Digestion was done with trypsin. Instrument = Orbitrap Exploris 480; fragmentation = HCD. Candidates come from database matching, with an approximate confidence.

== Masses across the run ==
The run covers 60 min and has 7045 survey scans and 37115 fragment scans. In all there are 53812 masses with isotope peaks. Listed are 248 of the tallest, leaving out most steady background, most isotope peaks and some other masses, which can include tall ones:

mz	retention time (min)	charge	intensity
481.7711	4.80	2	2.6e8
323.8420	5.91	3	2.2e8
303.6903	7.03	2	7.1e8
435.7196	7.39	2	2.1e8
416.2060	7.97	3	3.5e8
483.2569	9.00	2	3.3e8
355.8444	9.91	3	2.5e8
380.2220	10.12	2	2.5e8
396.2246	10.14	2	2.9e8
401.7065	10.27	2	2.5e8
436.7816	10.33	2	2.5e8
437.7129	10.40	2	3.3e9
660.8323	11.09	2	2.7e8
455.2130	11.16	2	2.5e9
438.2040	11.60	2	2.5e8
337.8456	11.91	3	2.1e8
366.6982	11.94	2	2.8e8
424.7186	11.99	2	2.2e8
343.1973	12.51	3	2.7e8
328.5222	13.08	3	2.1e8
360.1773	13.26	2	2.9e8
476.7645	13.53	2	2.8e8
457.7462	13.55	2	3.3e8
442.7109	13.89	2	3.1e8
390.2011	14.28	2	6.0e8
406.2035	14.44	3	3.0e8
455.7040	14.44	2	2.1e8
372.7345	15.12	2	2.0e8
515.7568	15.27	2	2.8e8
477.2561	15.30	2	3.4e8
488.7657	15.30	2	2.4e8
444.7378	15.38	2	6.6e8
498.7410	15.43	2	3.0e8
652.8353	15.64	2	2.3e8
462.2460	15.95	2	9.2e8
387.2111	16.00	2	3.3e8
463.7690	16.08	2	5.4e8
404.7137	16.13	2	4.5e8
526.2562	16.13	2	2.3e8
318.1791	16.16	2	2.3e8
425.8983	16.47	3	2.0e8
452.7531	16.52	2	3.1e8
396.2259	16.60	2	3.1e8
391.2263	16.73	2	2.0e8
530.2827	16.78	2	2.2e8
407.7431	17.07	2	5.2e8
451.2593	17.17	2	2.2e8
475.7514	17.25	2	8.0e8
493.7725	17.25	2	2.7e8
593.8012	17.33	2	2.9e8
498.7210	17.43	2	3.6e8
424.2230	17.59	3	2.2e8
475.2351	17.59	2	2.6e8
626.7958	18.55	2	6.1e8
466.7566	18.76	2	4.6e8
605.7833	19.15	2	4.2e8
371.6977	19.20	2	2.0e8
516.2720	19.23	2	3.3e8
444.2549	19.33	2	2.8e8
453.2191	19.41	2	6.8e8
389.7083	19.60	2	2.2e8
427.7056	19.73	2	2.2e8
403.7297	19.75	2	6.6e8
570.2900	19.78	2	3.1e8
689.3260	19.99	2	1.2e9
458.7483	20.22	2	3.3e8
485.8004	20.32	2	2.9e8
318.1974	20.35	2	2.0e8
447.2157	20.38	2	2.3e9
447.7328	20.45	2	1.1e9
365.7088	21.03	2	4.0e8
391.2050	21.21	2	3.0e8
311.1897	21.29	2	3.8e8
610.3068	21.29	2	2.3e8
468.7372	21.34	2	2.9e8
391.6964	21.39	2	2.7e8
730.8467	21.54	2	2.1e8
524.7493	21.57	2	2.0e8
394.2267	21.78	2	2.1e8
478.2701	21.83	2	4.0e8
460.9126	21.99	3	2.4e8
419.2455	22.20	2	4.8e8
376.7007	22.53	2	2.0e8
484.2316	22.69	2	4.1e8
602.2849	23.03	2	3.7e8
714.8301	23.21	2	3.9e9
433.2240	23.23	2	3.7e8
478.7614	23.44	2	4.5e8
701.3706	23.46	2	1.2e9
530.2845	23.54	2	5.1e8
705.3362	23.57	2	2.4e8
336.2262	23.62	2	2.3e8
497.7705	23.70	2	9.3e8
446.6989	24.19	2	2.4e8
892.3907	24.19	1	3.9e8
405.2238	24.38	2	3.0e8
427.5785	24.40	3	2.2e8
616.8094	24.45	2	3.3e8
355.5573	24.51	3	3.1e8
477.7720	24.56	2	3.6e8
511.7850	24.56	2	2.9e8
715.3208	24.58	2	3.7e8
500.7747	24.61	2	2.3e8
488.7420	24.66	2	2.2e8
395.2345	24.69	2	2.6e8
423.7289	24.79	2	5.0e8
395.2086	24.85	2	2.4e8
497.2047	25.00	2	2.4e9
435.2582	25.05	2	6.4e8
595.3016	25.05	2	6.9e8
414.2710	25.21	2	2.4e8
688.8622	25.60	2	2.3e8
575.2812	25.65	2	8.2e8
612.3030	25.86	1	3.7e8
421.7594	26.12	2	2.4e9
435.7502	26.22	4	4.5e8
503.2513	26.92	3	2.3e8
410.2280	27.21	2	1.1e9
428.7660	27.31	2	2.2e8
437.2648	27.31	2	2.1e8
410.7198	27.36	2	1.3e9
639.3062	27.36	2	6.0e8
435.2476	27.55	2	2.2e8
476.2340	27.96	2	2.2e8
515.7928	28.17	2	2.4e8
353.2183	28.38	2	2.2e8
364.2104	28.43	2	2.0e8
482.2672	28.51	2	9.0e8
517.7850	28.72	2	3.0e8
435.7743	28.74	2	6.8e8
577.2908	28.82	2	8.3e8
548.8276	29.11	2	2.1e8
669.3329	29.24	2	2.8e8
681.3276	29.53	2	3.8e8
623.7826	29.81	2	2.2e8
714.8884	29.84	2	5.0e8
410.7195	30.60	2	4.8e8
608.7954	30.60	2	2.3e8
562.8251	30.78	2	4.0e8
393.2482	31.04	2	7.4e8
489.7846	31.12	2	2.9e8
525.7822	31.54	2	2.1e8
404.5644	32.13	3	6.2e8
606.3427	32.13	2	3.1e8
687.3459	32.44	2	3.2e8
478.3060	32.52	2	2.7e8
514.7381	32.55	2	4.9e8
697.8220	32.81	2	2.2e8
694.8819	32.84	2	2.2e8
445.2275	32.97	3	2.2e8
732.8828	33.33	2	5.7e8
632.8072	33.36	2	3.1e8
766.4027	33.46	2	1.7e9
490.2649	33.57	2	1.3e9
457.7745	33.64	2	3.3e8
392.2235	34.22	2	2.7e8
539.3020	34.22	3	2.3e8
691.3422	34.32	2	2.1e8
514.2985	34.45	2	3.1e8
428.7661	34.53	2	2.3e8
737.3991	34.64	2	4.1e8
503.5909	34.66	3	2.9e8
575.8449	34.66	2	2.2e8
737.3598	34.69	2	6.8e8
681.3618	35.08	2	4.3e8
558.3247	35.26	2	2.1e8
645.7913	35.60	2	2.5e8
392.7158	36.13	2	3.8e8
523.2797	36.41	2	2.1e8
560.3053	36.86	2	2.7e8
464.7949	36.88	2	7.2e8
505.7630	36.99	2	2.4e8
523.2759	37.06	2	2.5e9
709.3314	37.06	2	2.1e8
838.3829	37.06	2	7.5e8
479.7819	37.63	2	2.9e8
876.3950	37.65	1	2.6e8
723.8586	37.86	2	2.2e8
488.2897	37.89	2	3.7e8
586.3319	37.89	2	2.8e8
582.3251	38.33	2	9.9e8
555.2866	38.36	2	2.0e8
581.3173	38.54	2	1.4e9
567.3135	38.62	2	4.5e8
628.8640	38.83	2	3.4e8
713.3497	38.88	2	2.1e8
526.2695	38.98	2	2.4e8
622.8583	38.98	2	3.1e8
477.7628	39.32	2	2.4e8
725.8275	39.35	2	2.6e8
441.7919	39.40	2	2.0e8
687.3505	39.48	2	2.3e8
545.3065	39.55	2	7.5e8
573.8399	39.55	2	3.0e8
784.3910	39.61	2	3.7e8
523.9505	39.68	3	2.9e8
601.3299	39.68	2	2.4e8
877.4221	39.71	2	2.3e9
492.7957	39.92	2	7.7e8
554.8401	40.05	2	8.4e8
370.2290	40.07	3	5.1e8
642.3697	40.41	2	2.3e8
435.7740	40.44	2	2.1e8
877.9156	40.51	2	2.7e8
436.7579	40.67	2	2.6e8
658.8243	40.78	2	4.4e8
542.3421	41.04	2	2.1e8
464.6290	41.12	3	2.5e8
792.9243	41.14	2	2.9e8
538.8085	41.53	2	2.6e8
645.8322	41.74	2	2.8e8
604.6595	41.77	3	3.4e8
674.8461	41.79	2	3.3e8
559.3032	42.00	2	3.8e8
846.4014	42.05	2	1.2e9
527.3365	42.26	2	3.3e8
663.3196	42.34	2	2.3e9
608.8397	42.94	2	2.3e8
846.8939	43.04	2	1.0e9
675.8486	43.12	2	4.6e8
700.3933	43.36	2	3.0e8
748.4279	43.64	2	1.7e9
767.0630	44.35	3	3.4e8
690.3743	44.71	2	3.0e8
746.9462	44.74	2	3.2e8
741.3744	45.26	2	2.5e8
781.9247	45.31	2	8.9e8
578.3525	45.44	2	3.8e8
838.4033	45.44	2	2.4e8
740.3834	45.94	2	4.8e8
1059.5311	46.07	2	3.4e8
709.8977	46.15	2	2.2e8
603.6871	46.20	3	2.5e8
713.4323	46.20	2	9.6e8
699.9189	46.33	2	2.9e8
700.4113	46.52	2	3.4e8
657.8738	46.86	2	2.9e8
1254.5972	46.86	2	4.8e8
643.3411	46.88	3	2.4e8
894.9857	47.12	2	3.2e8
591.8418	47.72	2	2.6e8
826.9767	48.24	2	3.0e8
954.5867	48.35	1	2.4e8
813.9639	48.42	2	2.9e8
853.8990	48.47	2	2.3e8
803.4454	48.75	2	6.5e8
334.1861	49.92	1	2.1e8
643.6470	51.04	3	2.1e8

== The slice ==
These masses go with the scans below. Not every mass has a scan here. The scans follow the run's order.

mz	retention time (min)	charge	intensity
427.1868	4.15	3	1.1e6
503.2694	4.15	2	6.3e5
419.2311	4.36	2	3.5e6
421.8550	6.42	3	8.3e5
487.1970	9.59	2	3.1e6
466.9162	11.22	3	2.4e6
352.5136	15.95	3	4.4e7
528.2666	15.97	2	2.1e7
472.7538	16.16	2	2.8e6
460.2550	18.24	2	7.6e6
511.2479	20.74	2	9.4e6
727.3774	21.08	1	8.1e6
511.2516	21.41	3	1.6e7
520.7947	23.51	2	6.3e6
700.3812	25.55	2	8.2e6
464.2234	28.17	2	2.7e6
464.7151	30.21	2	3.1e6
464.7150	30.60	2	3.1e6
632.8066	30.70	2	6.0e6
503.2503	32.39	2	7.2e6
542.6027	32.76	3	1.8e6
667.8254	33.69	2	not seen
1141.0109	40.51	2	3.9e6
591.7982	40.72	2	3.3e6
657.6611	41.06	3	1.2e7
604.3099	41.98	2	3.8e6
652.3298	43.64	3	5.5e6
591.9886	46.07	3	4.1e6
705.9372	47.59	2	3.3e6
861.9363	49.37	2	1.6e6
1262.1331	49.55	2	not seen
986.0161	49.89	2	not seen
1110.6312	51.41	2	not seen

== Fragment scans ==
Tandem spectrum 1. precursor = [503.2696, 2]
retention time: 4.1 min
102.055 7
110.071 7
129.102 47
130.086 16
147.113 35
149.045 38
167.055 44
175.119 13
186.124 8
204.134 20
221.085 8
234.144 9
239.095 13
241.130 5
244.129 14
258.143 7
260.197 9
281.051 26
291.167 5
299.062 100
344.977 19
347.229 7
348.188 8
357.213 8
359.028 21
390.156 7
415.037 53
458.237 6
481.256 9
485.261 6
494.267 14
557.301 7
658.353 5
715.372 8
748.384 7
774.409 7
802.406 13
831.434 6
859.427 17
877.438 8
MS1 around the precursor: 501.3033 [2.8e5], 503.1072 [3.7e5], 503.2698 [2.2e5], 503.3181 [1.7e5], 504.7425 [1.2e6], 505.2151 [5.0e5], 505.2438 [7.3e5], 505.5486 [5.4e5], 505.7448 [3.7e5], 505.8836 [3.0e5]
Ranked matches:
#1 TRAEVTGSGK - 0.99
Fragment ions: y(1) = 147.113; y(2) = 204.134; y(3) = 291.167; y(4) = 348.188; y(8) = 748.384; b(4) = 458.237; b(5) = 557.301; b(6) = 658.353; b(7) = 715.372; b(8) = 802.406; b(9) = 859.427; y(1)-H2O = 129.102; y(1)-NH3 = 130.086; y(2)-H2O = 186.124; b(2)-NH3 = 241.130; a(8) = 774.409; a(9) = 831.434; precursor-H2O++ = 494.267; internal-VTG = 258.143; E immonium = 102.055

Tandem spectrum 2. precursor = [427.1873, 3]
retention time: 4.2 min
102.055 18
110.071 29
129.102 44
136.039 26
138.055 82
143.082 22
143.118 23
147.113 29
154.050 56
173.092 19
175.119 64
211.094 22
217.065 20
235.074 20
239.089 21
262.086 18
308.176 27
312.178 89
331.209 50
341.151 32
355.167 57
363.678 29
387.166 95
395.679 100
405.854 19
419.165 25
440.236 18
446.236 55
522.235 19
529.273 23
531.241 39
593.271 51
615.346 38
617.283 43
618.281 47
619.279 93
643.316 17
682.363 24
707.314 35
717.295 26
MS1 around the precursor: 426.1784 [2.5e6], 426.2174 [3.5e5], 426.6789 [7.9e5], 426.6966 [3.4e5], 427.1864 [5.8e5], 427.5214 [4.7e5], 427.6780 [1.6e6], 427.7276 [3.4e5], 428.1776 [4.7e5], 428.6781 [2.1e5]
Ranked matches:
#1 AM(ox)SDDEPKQDK - 0.90
Fragment ions: y(1) = 147.113; y(5) = 615.346; y(5)++ = 308.176; y(9)++ = 531.241; y(1)-H2O = 129.102; y(9)-H2O++ = 522.235; precursor-CH4SO+++ = 405.854; E immonium = 102.055
Looks chimeric with: M(ox)NM(ox)DGVR (2+, m/z 427.68): y(1) = 175.119; b(2) = 262.086; y(3) = 331.209; y(4) = 446.236; y(5) = 593.271; y(6) = 707.314

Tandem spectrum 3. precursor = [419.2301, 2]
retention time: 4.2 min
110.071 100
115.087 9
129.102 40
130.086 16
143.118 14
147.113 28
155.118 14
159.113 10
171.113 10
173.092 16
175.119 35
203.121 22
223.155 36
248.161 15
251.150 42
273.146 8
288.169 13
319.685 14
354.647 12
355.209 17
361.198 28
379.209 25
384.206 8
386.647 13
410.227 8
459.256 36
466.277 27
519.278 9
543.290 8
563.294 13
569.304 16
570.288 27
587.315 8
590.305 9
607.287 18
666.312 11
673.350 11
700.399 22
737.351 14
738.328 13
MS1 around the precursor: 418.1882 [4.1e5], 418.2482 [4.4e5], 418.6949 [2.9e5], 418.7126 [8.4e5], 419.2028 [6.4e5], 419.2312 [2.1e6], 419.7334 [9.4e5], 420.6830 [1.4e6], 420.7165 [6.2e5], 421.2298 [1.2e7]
Ranked matches:
#1 HLQPNTK - 0.85
#2 HIQPNTK - 0.05
Fragment ions for the first candidate: y(1) = 147.113; y(2) = 248.161; y(4) = 459.256; y(5) = 587.315; y(6) = 700.399; b(2) = 251.150; b(3) = 379.209; b(5) = 590.305; y(1)-H2O = 129.102; y(1)-NH3 = 130.086; y(5)-H2O = 569.304; y(5)-NH3 = 570.288; b(3)-H2O = 361.198; a(2) = 223.155; precursor-H2O++ = 410.227; H immonium = 110.071

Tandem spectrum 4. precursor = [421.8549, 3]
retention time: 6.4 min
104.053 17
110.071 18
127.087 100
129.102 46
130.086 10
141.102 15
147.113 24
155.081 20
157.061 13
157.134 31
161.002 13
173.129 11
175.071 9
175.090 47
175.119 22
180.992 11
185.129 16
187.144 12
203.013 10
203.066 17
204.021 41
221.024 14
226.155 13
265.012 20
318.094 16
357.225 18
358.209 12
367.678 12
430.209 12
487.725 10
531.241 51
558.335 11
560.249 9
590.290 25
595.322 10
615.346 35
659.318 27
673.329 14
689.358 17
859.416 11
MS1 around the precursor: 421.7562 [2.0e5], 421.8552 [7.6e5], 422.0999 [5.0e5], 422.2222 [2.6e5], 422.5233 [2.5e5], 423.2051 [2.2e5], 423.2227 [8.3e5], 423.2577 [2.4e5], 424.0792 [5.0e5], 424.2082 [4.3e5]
Compared with scan 2, the neutral mass is about 16.00 Da lighter. The peaks in common include scan 2's y(1), y(5) and y(9)++.
Ranked matches:
#1 AMSDDEPKQDK - 0.99
Fragment ions: y(1) = 147.113; y(5) = 615.346; y(7) = 859.416; y(7)++ = 430.209; y(8)++ = 487.725; y(9)++ = 531.241; y(1)-H2O = 129.102; y(1)-NH3 = 130.086; a(2) = 175.090; internal-SDD = 318.094; M immonium = 104.053

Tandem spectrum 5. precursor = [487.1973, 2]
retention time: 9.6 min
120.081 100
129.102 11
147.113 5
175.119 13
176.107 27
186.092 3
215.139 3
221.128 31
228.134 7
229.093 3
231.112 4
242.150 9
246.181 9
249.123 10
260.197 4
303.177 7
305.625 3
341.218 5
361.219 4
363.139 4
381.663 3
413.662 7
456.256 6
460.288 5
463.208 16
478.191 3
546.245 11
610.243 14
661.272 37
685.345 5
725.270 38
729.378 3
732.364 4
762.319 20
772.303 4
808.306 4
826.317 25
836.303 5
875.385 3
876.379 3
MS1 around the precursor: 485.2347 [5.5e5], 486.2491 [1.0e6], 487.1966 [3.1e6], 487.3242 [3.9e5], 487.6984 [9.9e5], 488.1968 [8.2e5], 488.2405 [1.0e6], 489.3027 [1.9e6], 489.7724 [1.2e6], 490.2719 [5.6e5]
Ranked matches:
#1 FTDM(ox)C(cam)GAR - 0.99
Fragment ions: y(1) = 175.119; y(3) = 303.177; y(4) = 463.208; y(5) = 610.243; y(5)++ = 305.625; y(6) = 725.270; y(6)++ = 363.139; y(7) = 826.317; y(7)++ = 413.662; b(2) = 249.123; y(5)-CH4SO = 546.245; y(6)-CH4SO = 661.272; y(7)-CH4SO = 762.319; y(7)-H2O = 808.306; y(7)-CH4SO++ = 381.663; b(2)-H2O = 231.112; a(2) = 221.128; precursor-H2O++ = 478.191; F immonium = 120.081

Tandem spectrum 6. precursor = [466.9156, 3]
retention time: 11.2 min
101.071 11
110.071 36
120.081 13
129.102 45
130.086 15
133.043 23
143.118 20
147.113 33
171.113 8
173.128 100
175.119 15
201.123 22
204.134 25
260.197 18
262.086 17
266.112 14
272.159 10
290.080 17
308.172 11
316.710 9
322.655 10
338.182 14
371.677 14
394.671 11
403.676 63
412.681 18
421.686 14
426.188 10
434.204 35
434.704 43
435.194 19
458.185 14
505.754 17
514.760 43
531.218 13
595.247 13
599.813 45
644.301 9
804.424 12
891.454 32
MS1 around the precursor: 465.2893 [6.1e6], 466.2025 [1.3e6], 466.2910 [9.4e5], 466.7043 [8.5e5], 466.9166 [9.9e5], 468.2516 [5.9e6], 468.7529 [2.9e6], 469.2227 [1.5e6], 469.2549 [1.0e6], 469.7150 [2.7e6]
Ranked matches:
#1 TVAVHSSADRDLK - 0.99
Fragment ions: y(1) = 147.113; y(2) = 260.197; y(7) = 804.424; y(8) = 891.454; y(9)++ = 514.760; y(11)++ = 599.813; b(2) = 201.123; b(3) = 272.159; y(1)-H2O = 129.102; y(1)-NH3 = 130.086; y(9)-H2O++ = 505.754; a(2) = 173.128; internal-VA-CO = 143.118; internal-VA = 171.113; internal-AVH = 308.172; H immonium = 110.071

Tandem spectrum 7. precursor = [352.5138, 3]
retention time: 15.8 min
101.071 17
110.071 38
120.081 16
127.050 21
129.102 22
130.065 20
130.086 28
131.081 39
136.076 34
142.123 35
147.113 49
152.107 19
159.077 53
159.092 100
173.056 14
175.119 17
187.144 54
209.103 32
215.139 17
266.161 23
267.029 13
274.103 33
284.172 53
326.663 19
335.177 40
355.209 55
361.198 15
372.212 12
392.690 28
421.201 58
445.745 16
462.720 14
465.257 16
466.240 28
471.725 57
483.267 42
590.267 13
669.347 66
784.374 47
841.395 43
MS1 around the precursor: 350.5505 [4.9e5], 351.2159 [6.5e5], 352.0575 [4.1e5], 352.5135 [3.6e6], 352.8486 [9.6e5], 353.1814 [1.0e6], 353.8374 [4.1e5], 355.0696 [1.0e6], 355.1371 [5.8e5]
Ranked matches:
#1 LTGDWQAHK - 0.99
Fragment ions: y(1) = 147.113; y(2) = 284.172; y(3) = 355.209; y(4) = 483.267; y(5) = 669.347; y(5)++ = 335.177; y(6) = 784.374; y(6)++ = 392.690; y(7) = 841.395; y(7)++ = 421.201; y(8)++ = 471.725; b(2) = 215.139; y(1)-H2O = 129.102; y(1)-NH3 = 130.086; y(2)-H2O = 266.161; y(4)-H2O = 465.257; y(4)-NH3 = 466.240; y(5)-NH3++ = 326.663; y(8)-H2O++ = 462.720; a(2) = 187.144; internal-TG-CO = 131.081; internal-TG = 159.077; internal-GD = 173.056; internal-AH = 209.103; internal-TGD = 274.103; Q immonium = 101.071; H immonium = 110.071; W immonium = 159.092

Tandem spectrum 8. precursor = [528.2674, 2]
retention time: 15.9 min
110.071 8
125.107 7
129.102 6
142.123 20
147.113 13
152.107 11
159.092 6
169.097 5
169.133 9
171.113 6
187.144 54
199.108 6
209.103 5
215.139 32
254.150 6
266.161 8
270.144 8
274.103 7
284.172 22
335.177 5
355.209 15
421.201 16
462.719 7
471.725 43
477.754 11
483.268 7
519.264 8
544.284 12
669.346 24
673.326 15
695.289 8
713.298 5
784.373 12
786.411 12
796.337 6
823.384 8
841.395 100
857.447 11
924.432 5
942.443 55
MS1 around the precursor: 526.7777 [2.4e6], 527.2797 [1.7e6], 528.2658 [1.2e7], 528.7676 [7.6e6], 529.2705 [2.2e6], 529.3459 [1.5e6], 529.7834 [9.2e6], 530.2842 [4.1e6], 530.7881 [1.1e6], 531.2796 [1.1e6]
The same neutral mass as scan 7, at another charge and at about the same time. The peaks in common include scan 7's y(3), y(4), y(5), y(5)++, y(6), y(7), y(7)++ and y(8)++.
Ranked matches:
#1 LTGDWQAHK - 0.99
Fragment ions: y(1) = 147.113; y(2) = 284.172; y(3) = 355.209; y(4) = 483.268; y(5) = 669.346; y(5)++ = 335.177; y(6) = 784.373; y(7) = 841.395; y(7)++ = 421.201; y(8) = 942.443; y(8)++ = 471.725; b(2) = 215.139; y(1)-H2O = 129.102; y(2)-H2O = 266.161; y(7)-H2O = 823.384; y(8)-H2O = 924.432; y(8)-H2O++ = 462.719; b(3)-H2O = 254.150; a(2) = 187.144; precursor-H2O++ = 519.264; internal-AH = 209.103; internal-TGD = 274.103; H immonium = 110.071; W immonium = 159.092
Looks chimeric with: TPALEGSPQR (2+, m/z 528.28): b(2) = 199.108; b(3) = 270.144; y(5) = 544.284; y(6) = 673.326; y(7) = 786.411; y(8) = 857.447

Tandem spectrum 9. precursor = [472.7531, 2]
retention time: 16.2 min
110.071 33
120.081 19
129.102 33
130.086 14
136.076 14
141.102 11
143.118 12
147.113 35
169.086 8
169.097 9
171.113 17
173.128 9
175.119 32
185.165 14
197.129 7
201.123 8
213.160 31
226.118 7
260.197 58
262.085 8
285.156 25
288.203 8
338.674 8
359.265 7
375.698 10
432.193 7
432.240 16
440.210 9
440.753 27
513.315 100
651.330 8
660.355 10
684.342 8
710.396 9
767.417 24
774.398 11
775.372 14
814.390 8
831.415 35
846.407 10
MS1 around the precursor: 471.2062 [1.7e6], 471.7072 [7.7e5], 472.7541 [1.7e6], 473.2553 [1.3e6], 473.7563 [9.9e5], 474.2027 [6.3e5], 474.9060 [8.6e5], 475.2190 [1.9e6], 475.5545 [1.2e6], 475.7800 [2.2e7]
Ranked matches:
#1 LGNM(ox)PQIR - 0.99
Fragment ions: y(1) = 175.119; y(2) = 288.203; y(4) = 513.315; y(5) = 660.355; y(6) = 774.398; y(7) = 831.415; b(2) = 171.113; b(3) = 285.156; b(4) = 432.193; y(6)-CH4SO = 710.396; y(7)-CH4SO = 767.417; y(7)-NH3 = 814.390; a(2) = 143.118; precursor-CH4SO++ = 440.753

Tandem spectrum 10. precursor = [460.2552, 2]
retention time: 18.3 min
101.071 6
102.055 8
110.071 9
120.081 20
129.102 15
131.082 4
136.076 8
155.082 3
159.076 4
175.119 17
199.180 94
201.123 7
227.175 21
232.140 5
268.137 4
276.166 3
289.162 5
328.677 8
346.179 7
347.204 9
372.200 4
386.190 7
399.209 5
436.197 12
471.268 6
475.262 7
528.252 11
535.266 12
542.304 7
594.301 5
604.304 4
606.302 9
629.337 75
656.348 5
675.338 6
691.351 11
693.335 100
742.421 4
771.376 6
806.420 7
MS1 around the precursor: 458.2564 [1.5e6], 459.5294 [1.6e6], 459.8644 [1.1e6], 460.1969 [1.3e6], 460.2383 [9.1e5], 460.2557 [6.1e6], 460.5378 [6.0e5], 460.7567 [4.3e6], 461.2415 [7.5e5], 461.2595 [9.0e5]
Ranked matches:
#1 LISAVM(ox)GGR - 0.99
Fragment ions: y(1) = 175.119; y(2) = 232.140; y(3) = 289.162; y(4) = 436.197; y(5) = 535.266; y(5)++ = 268.137; y(6) = 606.302; y(7) = 693.335; y(8) = 806.420; b(2) = 227.175; y(4)-CH4SO = 372.200; y(5)-CH4SO = 471.268; y(6)-CH4SO = 542.304; y(7)-CH4SO = 629.337; y(8)-CH4SO = 742.421; a(2) = 199.180; internal-SA-CO = 131.082; internal-SA = 159.076; internal-IS = 201.123

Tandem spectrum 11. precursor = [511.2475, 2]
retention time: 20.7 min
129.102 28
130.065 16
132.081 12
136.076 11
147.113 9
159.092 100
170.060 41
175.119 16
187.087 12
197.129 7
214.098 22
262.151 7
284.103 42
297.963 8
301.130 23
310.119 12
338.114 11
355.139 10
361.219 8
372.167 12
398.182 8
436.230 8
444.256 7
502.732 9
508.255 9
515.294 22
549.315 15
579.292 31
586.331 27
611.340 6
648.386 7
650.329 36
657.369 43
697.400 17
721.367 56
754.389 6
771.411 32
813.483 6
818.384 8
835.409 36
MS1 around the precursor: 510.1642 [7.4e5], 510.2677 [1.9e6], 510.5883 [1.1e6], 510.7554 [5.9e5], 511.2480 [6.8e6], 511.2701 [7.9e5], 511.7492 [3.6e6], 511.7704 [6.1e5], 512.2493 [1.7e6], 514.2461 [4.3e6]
Ranked matches:
#1 WNAAAM(ox)VSR - 0.99
Fragment ions: y(1) = 175.119; y(2) = 262.151; y(3) = 361.219; y(4) = 508.255; y(5) = 579.292; y(6) = 650.329; y(7) = 721.367; y(8) = 835.409; b(2) = 301.130; b(3) = 372.167; y(4)-CH4SO = 444.256; y(5)-CH4SO = 515.294; y(6)-CH4SO = 586.331; y(7)-CH4SO = 657.369; y(8)-CH4SO = 771.411; y(8)-NH3 = 818.384; b(2)-NH3 = 284.103; b(3)-NH3 = 355.139; precursor-NH3++ = 502.732; W immonium = 159.092

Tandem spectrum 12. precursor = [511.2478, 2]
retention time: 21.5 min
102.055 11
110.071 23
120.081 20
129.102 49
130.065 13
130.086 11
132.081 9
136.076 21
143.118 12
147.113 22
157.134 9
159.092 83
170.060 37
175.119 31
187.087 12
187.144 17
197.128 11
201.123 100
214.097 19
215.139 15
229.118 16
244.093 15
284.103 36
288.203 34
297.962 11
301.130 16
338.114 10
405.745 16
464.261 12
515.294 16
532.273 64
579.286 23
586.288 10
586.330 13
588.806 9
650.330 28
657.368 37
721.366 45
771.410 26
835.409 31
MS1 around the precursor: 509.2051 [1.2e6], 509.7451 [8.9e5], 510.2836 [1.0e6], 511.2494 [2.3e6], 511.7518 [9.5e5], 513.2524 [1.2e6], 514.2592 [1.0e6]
The same precursor as scan 11. The peaks in common include that scan's b(2), y(1), y(5), y(6), y(7) and y(8).
Ranked matches:
#1 WNAAAM(ox)VSR - 0.99
Fragment ions: y(1) = 175.119; y(5) = 579.286; y(6) = 650.330; y(7) = 721.366; y(8) = 835.409; b(2) = 301.130; y(5)-CH4SO = 515.294; y(6)-CH4SO = 586.330; y(7)-CH4SO = 657.368; y(8)-CH4SO = 771.410; b(2)-NH3 = 284.103; W immonium = 159.092

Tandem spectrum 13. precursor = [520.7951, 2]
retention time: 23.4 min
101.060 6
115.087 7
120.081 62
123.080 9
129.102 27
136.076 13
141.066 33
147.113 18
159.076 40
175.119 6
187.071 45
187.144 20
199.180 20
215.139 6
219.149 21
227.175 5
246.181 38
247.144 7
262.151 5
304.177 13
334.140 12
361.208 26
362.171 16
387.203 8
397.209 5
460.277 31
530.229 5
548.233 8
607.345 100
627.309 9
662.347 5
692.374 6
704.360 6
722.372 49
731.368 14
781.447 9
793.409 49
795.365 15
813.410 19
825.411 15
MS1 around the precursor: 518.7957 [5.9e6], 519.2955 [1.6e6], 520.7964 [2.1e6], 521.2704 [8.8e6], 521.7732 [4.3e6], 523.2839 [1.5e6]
Ranked matches:
#1 MKLAVYSTK - 0.65
#2 LISVGPDNPK picked at isotope +1 - 0.05
#3 something else - 0.30
Fragment ions for the first candidate: y(1) = 147.113; y(7) = 781.447; y(1)-H2O = 129.102; Y immonium = 136.076

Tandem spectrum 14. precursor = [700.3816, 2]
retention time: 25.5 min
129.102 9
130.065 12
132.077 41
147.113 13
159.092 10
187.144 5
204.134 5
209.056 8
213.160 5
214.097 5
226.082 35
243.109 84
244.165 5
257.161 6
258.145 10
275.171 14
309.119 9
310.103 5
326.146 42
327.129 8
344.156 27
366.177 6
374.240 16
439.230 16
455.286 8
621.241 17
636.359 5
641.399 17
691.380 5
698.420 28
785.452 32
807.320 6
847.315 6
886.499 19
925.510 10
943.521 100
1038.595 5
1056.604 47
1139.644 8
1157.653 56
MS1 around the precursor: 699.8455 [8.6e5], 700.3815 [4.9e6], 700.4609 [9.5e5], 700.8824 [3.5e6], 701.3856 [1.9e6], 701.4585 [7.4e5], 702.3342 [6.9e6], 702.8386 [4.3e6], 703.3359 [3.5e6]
Ranked matches:
#1 NQTLGTSGPGLVQK - 0.99
Fragment ions: y(1) = 147.113; y(2) = 275.171; y(3) = 374.240; y(6) = 641.399; y(7) = 698.420; y(8) = 785.452; y(9) = 886.499; y(10) = 943.521; y(11) = 1056.604; y(12) = 1157.653; b(2) = 243.109; b(3) = 344.156; y(1)-H2O = 129.102; y(2)-H2O = 257.161; y(2)-NH3 = 258.145; y(10)-H2O = 925.510; y(11)-H2O = 1038.595; y(12)-H2O = 1139.644; b(2)-NH3 = 226.082; b(3)-H2O = 326.146; b(3)-NH3 = 327.129; b(4)-H2O = 439.230; precursor-H2O++ = 691.380; internal-LV = 213.160

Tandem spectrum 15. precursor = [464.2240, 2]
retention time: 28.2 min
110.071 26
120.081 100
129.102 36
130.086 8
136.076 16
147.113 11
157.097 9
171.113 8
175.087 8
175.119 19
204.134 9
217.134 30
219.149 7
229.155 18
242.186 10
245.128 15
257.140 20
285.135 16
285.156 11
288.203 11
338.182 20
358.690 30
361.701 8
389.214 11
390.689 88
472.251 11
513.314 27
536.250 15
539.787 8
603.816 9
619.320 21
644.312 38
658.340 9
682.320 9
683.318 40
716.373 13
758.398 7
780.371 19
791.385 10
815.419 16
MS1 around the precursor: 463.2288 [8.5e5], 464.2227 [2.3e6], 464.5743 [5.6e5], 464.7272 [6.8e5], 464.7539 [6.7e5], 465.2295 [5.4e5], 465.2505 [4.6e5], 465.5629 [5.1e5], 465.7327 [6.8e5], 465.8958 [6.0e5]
Ranked matches:
#1 FPFM(ox)ANGK - 0.99
Fragment ions: y(1) = 147.113; y(2) = 204.134; y(4) = 389.214; y(5) = 536.250; y(6) = 683.318; y(7) = 780.371; y(7)++ = 390.689; b(2) = 245.128; y(1)-H2O = 129.102; y(1)-NH3 = 130.086; y(5)-CH4SO = 472.251; y(6)-CH4SO = 619.320; y(7)-CH4SO = 716.373; y(7)-CH4SO++ = 358.690; a(2) = 217.134; F immonium = 120.081

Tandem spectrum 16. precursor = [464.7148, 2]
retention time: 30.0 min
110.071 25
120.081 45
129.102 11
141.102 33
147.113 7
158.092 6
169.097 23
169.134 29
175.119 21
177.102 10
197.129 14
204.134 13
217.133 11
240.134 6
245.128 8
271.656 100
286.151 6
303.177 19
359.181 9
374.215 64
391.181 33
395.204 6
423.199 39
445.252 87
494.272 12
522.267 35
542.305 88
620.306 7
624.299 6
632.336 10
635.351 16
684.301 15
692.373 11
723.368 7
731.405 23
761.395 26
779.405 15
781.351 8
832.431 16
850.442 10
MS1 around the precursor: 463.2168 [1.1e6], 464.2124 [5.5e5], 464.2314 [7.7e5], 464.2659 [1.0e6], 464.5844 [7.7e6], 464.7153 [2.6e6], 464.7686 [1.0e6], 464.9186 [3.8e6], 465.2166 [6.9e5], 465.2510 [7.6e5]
Compared with scan 15, the neutral mass is about 0.98 Da heavier. The peaks in common include that scan's b(2), y(1) and y(2). Shifted by that mass, divided by the ion's charge: scan 15's y(6) to 684.301, y(7) to 781.351, y(7)++ to 391.181.
Ranked matches:
#1 FPFM(ox)AN(deam)GK - 0.60
#2 something else - 0.40
Fragment ions: y(1) = 147.113; y(2) = 204.134; y(6) = 684.301; y(7) = 781.351; y(7)++ = 391.181; b(2) = 245.128; y(1)-H2O = 129.102; y(6)-CH4SO = 620.306; y(7)-CH4SO++ = 359.181; a(2) = 217.133; F immonium = 120.081

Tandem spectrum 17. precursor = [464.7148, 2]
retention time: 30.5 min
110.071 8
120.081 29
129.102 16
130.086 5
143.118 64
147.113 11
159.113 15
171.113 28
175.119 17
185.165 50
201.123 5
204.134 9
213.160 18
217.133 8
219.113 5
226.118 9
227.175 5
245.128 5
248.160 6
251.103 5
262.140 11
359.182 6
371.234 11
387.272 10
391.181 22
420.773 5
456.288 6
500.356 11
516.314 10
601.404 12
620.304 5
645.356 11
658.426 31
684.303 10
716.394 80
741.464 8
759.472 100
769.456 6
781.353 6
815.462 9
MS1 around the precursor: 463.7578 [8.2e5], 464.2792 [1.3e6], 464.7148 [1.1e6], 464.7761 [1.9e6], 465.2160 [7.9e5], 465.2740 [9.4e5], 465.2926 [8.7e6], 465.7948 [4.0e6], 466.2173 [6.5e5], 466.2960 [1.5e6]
Relative to scan 15, this peptide measures about 0.98 Da heavier. Shared peaks include scan 15's b(2), y(1) and y(2). Moved by the same mass, divided by the ion's charge: that scan's y(6) to 684.303, y(7) to 781.353, y(7)++ to 391.181.
Ranked matches:
#1 FPFM(ox)AN(deam)GK - 0.65
#2 something else - 0.35
Fragment ions: y(1) = 147.113; y(2) = 204.134; y(6) = 684.303; y(7) = 781.353; y(7)++ = 391.181; b(2) = 245.128; y(1)-H2O = 129.102; y(1)-NH3 = 130.086; y(6)-CH4SO = 620.304; y(7)-CH4SO++ = 359.182; a(2) = 217.133; F immonium = 120.081

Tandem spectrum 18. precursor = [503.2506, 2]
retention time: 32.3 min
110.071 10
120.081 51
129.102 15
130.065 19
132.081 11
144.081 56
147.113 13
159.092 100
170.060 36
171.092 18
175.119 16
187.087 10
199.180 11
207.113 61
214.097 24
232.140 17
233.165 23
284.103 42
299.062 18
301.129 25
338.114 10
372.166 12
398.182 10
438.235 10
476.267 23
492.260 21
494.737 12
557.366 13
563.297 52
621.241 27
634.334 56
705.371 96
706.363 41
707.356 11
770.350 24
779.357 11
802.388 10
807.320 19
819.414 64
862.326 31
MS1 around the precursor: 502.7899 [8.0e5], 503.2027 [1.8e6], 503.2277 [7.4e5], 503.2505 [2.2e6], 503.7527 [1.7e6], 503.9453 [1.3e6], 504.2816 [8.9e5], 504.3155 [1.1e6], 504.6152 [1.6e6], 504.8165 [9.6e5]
Against scan 11, the neutral mass is about 15.99 Da lighter. Recurring here: scan 11's b(2), b(3) and y(1). Moved by the same mass: scan 11's y(4) to 492.260, y(5) to 563.297, y(6) to 634.334, y(7) to 705.371, y(8) to 819.414.
Ranked matches:
#1 WNAAAMVSR - 0.99
Fragment ions: y(1) = 175.119; y(4) = 492.260; y(5) = 563.297; y(6) = 634.334; y(7) = 705.371; y(8) = 819.414; b(2) = 301.129; b(3) = 372.166; y(8)-NH3 = 802.388; b(2)-NH3 = 284.103; precursor-NH3++ = 494.737; W immonium = 159.092

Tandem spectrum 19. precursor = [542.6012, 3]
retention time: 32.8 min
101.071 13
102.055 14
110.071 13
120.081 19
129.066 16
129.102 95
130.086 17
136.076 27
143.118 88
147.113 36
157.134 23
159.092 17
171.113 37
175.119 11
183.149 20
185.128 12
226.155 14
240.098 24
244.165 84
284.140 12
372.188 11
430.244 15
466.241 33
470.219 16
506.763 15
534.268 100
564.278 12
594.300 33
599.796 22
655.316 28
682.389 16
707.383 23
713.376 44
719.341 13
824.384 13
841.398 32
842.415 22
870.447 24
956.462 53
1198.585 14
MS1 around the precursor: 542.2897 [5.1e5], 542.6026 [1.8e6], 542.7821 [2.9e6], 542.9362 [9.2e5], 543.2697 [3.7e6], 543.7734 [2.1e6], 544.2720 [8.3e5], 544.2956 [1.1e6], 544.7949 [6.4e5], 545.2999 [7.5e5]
Ranked matches:
#1 AVEQADGSWHIEGVK - 0.90
Fragment ions: y(1) = 147.113; y(6) = 682.389; y(9)++ = 506.763; y(10)++ = 564.278; y(11) = 1198.585; y(11)++ = 599.796; b(2) = 171.113; y(1)-H2O = 129.102; y(1)-NH3 = 130.086; y(12)-NH3++ = 655.316; y(13)-H2O++ = 719.341; a(2) = 143.118; Q immonium = 101.071; E immonium = 102.055; H immonium = 110.071; W immonium = 159.092

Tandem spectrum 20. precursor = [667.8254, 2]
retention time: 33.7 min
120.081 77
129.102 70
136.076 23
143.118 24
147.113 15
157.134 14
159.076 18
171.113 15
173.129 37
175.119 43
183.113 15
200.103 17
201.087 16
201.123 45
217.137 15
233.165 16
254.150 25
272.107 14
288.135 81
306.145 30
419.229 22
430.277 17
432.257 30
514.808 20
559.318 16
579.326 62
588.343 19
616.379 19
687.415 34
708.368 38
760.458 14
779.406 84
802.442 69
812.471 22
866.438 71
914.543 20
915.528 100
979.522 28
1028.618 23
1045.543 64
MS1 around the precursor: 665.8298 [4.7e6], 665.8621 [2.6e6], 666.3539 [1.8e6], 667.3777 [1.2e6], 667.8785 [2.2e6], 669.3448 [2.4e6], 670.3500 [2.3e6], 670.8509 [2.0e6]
Ranked matches: unassigned

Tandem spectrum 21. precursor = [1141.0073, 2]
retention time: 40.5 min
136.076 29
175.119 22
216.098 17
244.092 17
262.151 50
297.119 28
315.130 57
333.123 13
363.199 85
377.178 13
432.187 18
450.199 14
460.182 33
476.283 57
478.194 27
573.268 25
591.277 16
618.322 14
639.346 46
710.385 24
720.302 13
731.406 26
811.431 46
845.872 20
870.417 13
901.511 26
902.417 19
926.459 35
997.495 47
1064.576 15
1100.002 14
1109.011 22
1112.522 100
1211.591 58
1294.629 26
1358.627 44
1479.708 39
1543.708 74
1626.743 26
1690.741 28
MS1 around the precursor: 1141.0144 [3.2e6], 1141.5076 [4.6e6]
Ranked matches:
#1 ENAYLM(ox)GQM(ox)VDADTAYITSR - 0.99
Fragment ions: y(1) = 175.119; y(2) = 262.151; y(3) = 363.199; y(4) = 476.283; y(5) = 639.346; y(6) = 710.385; y(7) = 811.431; y(8) = 926.459; y(9) = 997.495; y(10) = 1112.522; y(11) = 1211.591; y(12) = 1358.627; y(14) = 1543.708; y(15) = 1690.741; y(15)++ = 845.872; y(16)++ = 902.417; b(2) = 244.092; b(3) = 315.130; b(4) = 478.194; b(5) = 591.277; y(12)-CH4SO = 1294.629; y(14)-CH4SO = 1479.708; y(15)-CH4SO = 1626.743; y(16)-CH4SO++ = 870.417; b(3)-H2O = 297.119; b(4)-H2O = 460.182; b(5)-H2O = 573.268; b(6)-H2O = 720.302; a(2) = 216.098; a(4) = 450.199; precursor-CH4SO++ = 1109.011; internal-M(ox)GQ = 333.123; Y immonium = 136.076

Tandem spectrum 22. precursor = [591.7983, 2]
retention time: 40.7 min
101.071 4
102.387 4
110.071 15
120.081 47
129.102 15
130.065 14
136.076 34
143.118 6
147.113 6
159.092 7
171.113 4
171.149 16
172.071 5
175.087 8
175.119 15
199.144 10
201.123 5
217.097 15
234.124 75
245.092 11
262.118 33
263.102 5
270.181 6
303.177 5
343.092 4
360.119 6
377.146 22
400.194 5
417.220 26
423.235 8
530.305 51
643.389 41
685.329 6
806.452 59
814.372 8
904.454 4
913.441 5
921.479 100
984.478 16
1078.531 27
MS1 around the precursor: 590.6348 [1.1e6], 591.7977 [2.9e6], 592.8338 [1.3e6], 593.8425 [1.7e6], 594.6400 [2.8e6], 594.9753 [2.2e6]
Ranked matches:
#1 NFDYLLNQR - 0.99
Fragment ions: y(1) = 175.119; y(2) = 303.177; y(3) = 417.220; y(4) = 530.305; y(5) = 643.389; y(6) = 806.452; y(7) = 921.479; b(2) = 262.118; b(3) = 377.146; y(3)-NH3 = 400.194; y(7)-NH3 = 904.454; b(2)-NH3 = 245.092; b(3)-NH3 = 360.119; a(2) = 234.124; internal-FD = 263.102; Q immonium = 101.071; F immonium = 120.081; Y immonium = 136.076

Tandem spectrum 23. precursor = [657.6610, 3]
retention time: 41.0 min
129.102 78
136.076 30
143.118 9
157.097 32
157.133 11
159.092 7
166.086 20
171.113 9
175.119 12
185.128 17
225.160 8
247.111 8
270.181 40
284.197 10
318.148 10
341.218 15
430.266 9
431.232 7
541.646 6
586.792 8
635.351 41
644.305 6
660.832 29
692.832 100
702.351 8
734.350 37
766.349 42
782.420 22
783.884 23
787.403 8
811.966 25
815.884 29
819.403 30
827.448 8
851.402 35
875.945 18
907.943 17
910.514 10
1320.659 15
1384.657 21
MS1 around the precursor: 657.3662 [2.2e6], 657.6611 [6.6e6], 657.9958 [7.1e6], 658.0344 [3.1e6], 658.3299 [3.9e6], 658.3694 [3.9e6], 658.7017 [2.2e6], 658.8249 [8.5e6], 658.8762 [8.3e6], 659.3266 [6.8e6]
Ranked matches:
#1 GVLAVM(ox)PDM(ox)DKFPYTVR - 0.99
Fragment ions: y(1) = 175.119; y(5) = 635.351; y(6) = 782.420; y(7) = 910.514; y(9)++ = 586.792; y(10)++ = 644.305; y(11) = 1384.657; y(11)++ = 692.832; y(12)++ = 766.349; y(13)++ = 815.884; y(14)++ = 851.402; y(15)++ = 907.943; b(2) = 157.097; b(3) = 270.181; b(4) = 341.218; y(11)-CH4SO = 1320.659; y(11)-CH4SO++ = 660.832; y(12)-CH4SO++ = 734.350; y(13)-CH4SO++ = 783.884; y(14)-CH4SO++ = 819.403; y(15)-CH4SO++ = 875.945; a(2) = 129.102; internal-AV-CO = 143.118; internal-LA-CO = 157.133; internal-AV = 171.113; internal-LA = 185.128; internal-VM(ox) = 247.111; internal-VLA = 284.197; internal-AVM(ox) = 318.148; internal-LAVM(ox) = 431.232; Y immonium = 136.076

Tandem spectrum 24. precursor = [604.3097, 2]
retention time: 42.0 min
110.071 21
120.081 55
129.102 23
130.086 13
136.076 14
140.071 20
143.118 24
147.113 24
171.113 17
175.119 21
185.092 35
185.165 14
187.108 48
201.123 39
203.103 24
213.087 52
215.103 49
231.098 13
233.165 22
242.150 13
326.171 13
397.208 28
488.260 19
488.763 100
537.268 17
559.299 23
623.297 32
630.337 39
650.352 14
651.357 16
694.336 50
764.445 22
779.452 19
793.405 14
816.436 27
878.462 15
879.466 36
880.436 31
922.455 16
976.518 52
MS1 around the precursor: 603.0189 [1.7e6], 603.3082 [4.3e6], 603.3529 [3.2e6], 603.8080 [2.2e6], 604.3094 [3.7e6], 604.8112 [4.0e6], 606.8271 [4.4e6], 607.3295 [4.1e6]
Ranked matches:
#1 DVLSVAGPFM(ox)R - 0.99
Fragment ions: y(1) = 175.119; y(5) = 623.297; y(6) = 694.336; y(7) = 793.405; y(7)++ = 397.208; y(8) = 880.436; b(2) = 215.103; y(5)-CH4SO = 559.299; y(6)-CH4SO = 630.337; y(8)-CH4SO = 816.436; y(9)-H2O++ = 488.260; a(2) = 187.108; F immonium = 120.081

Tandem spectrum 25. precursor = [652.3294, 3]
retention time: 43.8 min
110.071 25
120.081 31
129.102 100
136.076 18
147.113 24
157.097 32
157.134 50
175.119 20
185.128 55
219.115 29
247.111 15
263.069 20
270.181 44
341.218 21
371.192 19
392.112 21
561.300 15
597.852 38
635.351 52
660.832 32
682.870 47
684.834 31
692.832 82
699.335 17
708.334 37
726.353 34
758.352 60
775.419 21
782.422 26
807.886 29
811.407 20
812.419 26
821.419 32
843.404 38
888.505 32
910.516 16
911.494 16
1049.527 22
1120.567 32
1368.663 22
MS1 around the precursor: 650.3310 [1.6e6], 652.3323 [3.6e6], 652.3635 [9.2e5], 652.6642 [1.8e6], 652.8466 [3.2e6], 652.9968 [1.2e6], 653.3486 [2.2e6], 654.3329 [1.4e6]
Compared with scan 23, this peptide measures about 15.99 Da lighter. The peaks in common include scan 23's b(2), b(3), b(4), y(1), y(5), y(6) and y(7). Shifted by that mass, divided by the ion's charge: that scan's y(11) to 1368.663, y(11)++ to 684.834, y(12)++ to 758.352, y(13)++ to 807.886, y(14)++ to 843.404.
Ranked matches:
#1 GVLAVM(ox)PDMDKFPYTVR - 0.80
#2 GVLAVMPDM(ox)DKFPYTVR - 0.20
Fragment ions for the first candidate: y(1) = 175.119; y(5) = 635.351; y(6) = 782.422; y(7) = 910.516; y(11) = 1368.663; y(11)++ = 684.834; y(12)++ = 758.352; y(13)++ = 807.886; y(14)++ = 843.404; b(2) = 157.097; b(3) = 270.181; b(4) = 341.218; y(12)-CH4SO++ = 726.353; y(14)-CH4SO++ = 811.407; a(2) = 129.102; internal-LA-CO = 157.134; internal-LA = 185.128; internal-VM(ox)-CO = 219.115; internal-VM(ox) = 247.111; F immonium = 120.081; Y immonium = 136.076

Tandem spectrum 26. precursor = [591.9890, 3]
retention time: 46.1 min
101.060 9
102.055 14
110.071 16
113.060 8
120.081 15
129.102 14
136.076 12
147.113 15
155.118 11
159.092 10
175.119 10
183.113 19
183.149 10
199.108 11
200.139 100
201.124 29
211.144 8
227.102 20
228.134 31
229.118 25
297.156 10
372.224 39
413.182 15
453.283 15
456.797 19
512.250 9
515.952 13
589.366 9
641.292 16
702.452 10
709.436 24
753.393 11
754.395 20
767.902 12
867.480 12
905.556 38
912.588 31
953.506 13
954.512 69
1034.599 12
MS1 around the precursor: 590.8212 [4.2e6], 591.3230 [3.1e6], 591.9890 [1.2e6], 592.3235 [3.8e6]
Ranked matches:
#1 IDPEWVEPVAQHLIK - 0.90
Fragment ions: y(1) = 147.113; y(6) = 709.436; y(8) = 905.556; y(8)++ = 453.283; y(9) = 1034.599; y(13)+++ = 515.952; b(2) = 229.118; b(5) = 641.292; y(1)-H2O = 129.102; a(2) = 201.124; internal-PEW = 413.182; internal-PEWV = 512.250; E immonium = 102.055; H immonium = 110.071; W immonium = 159.092

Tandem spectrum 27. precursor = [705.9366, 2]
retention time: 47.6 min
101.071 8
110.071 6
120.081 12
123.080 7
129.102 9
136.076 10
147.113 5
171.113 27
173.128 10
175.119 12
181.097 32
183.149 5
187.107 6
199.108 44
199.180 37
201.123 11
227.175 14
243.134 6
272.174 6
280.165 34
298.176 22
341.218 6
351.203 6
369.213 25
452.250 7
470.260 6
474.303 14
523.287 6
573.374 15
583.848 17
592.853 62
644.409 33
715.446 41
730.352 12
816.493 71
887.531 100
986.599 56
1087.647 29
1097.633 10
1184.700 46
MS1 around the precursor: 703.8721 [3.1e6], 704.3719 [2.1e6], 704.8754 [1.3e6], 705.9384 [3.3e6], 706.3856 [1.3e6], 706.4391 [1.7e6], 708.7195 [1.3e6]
Ranked matches:
#1 LLPTVATAAVSLVR - 0.99
Fragment ions: y(1) = 175.119; y(4) = 474.303; y(5) = 573.374; y(6) = 644.409; y(7) = 715.446; y(8) = 816.493; y(9) = 887.531; y(10) = 986.599; y(11) = 1087.647; y(12) = 1184.700; y(12)++ = 592.853; b(2) = 227.175; y(12)-H2O++ = 583.848; a(2) = 199.180; internal-VA = 171.113; internal-TV-CO = 173.128; internal-PT-H2O = 181.097; internal-VS = 187.107; internal-PT = 199.108; internal-TV = 201.123; internal-PTV-H2O = 280.165; internal-PTV = 298.176; internal-PTVA = 369.213; internal-PTVAT = 470.260

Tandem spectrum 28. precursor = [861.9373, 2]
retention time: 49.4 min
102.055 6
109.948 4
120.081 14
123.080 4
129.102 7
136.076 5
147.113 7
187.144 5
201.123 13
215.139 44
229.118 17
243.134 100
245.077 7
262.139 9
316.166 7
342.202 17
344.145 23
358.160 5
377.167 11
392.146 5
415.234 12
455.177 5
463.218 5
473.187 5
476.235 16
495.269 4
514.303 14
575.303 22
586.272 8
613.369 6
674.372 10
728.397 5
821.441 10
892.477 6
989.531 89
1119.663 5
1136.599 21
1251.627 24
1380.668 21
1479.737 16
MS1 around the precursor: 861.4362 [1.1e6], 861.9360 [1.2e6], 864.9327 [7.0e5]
Ranked matches:
#1 IEVEDFPAFVVVDDK picked at isotope +1 - 0.99
Fragment ions: y(1) = 147.113; y(2) = 262.139; y(3) = 377.167; y(4) = 476.235; y(5) = 575.303; y(6) = 674.372; y(7) = 821.441; y(8) = 892.477; y(9) = 989.531; y(9)++ = 495.269; y(10) = 1136.599; y(11) = 1251.627; y(12) = 1380.668; y(13) = 1479.737; b(2) = 243.134; b(3) = 342.202; b(5) = 586.272; y(1)-H2O = 129.102; a(2) = 215.139; internal-EV-CO = 201.123; internal-EV = 229.118; internal-ED = 245.077; internal-FPA = 316.166; internal-VED = 344.145; internal-EVE = 358.160; internal-EDF = 392.146; internal-PAFV = 415.234; internal-EVED = 473.187; internal-PAFVV = 514.303; internal-PAFVVV = 613.369; E immonium = 102.055; F immonium = 120.081

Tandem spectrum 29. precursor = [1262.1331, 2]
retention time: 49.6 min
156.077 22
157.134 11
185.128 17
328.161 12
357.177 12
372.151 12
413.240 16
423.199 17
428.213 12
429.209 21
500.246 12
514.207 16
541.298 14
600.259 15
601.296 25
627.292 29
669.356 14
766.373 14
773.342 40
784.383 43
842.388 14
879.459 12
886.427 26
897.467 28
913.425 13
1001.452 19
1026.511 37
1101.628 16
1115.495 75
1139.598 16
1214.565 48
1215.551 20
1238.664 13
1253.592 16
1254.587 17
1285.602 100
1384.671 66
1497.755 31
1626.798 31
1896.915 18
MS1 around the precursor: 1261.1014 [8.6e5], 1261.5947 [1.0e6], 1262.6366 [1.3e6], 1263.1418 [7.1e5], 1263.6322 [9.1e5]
Ranked matches:
#1 ALLDQGADIEIVAVNDLGDTATTAH - 0.99
Fragment ions: y(1) = 156.077; y(3) = 328.161; y(4) = 429.209; y(5) = 500.246; y(6) = 601.296; y(8) = 773.342; y(9) = 886.427; y(10) = 1001.452; y(11) = 1115.495; y(12) = 1214.565; y(13) = 1285.602; y(14) = 1384.671; y(15) = 1497.755; y(16) = 1626.798; b(2) = 185.128; b(4) = 413.240; b(5) = 541.298; b(7) = 669.356; b(8) = 784.383; b(9) = 897.467; b(10) = 1026.511; b(11) = 1139.598; b(12) = 1238.664; b(8)-H2O = 766.373; b(9)-H2O = 879.459; a(2) = 157.134; internal-LDQ = 357.177; internal-DQGA = 372.151

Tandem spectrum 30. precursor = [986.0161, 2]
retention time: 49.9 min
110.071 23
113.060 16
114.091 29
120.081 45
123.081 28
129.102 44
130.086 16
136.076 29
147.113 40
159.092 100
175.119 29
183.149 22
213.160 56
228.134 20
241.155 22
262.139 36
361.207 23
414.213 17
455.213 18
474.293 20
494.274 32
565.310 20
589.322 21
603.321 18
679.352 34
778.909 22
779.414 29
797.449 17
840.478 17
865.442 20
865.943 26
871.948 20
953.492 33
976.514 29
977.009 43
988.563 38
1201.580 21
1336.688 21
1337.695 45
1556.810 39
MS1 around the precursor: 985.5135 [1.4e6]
Ranked matches: unidentified

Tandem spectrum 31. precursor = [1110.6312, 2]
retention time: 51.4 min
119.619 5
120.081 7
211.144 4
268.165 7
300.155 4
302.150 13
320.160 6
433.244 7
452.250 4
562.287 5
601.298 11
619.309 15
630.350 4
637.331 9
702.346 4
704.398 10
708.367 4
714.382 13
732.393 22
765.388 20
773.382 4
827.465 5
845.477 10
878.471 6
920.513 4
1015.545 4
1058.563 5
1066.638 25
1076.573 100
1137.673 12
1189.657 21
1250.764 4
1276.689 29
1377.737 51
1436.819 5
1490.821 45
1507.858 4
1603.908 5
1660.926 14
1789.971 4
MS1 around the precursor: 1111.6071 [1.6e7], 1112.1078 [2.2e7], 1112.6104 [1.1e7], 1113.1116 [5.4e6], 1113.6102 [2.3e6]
Ranked matches:
#1 GIPLPAYADALAPGIALAQAIGR picked at isotope +1 - 0.90
Fragment ions: y(11) = 1066.638; y(12) = 1137.673; y(13) = 1250.764; y(15) = 1436.819; y(16) = 1507.858; b(3) = 268.165; y(16)-NH3 = 1490.821; internal-DAL = 300.155

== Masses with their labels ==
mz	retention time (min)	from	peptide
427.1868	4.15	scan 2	AM(ox)SDDEPKQDK
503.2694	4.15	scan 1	TRAEVTGSGK
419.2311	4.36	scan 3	HLQPNTK
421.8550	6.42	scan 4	AMSDDEPKQDK
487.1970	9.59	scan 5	FTDM(ox)C(cam)GAR
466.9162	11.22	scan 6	TVAVHSSADRDLK
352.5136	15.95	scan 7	LTGDWQAHK
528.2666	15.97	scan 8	LTGDWQAHK
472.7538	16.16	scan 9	LGNM(ox)PQIR
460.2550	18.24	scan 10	LISAVM(ox)GGR
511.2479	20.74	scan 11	WNAAAM(ox)VSR
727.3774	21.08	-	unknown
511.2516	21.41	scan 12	WNAAAM(ox)VSR
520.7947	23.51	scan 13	MKLAVYSTK (uncertain)
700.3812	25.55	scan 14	NQTLGTSGPGLVQK
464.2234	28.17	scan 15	FPFM(ox)ANGK
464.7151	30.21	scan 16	FPFM(ox)AN(deam)GK (uncertain)
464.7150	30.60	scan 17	FPFM(ox)AN(deam)GK (uncertain)
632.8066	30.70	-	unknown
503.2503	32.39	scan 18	WNAAAMVSR
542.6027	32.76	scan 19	AVEQADGSWHIEGVK
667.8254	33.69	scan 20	unknown
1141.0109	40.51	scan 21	ENAYLM(ox)GQM(ox)VDADTAYITSR
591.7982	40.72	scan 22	NFDYLLNQR
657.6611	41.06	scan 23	GVLAVM(ox)PDM(ox)DKFPYTVR
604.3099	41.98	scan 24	DVLSVAGPFM(ox)R
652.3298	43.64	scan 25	GVLAVM(ox)PDMDKFPYTVR (site uncertain)
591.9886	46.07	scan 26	IDPEWVEPVAQHLIK
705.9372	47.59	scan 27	LLPTVATAAVSLVR
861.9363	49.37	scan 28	IEVEDFPAFVVVDDK picked at isotope +1
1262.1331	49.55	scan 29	ALLDQGADIEIVAVNDLGDTATTAH
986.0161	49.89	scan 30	unknown
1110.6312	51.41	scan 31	GIPLPAYADALAPGIALAQAIGR picked at isotope +1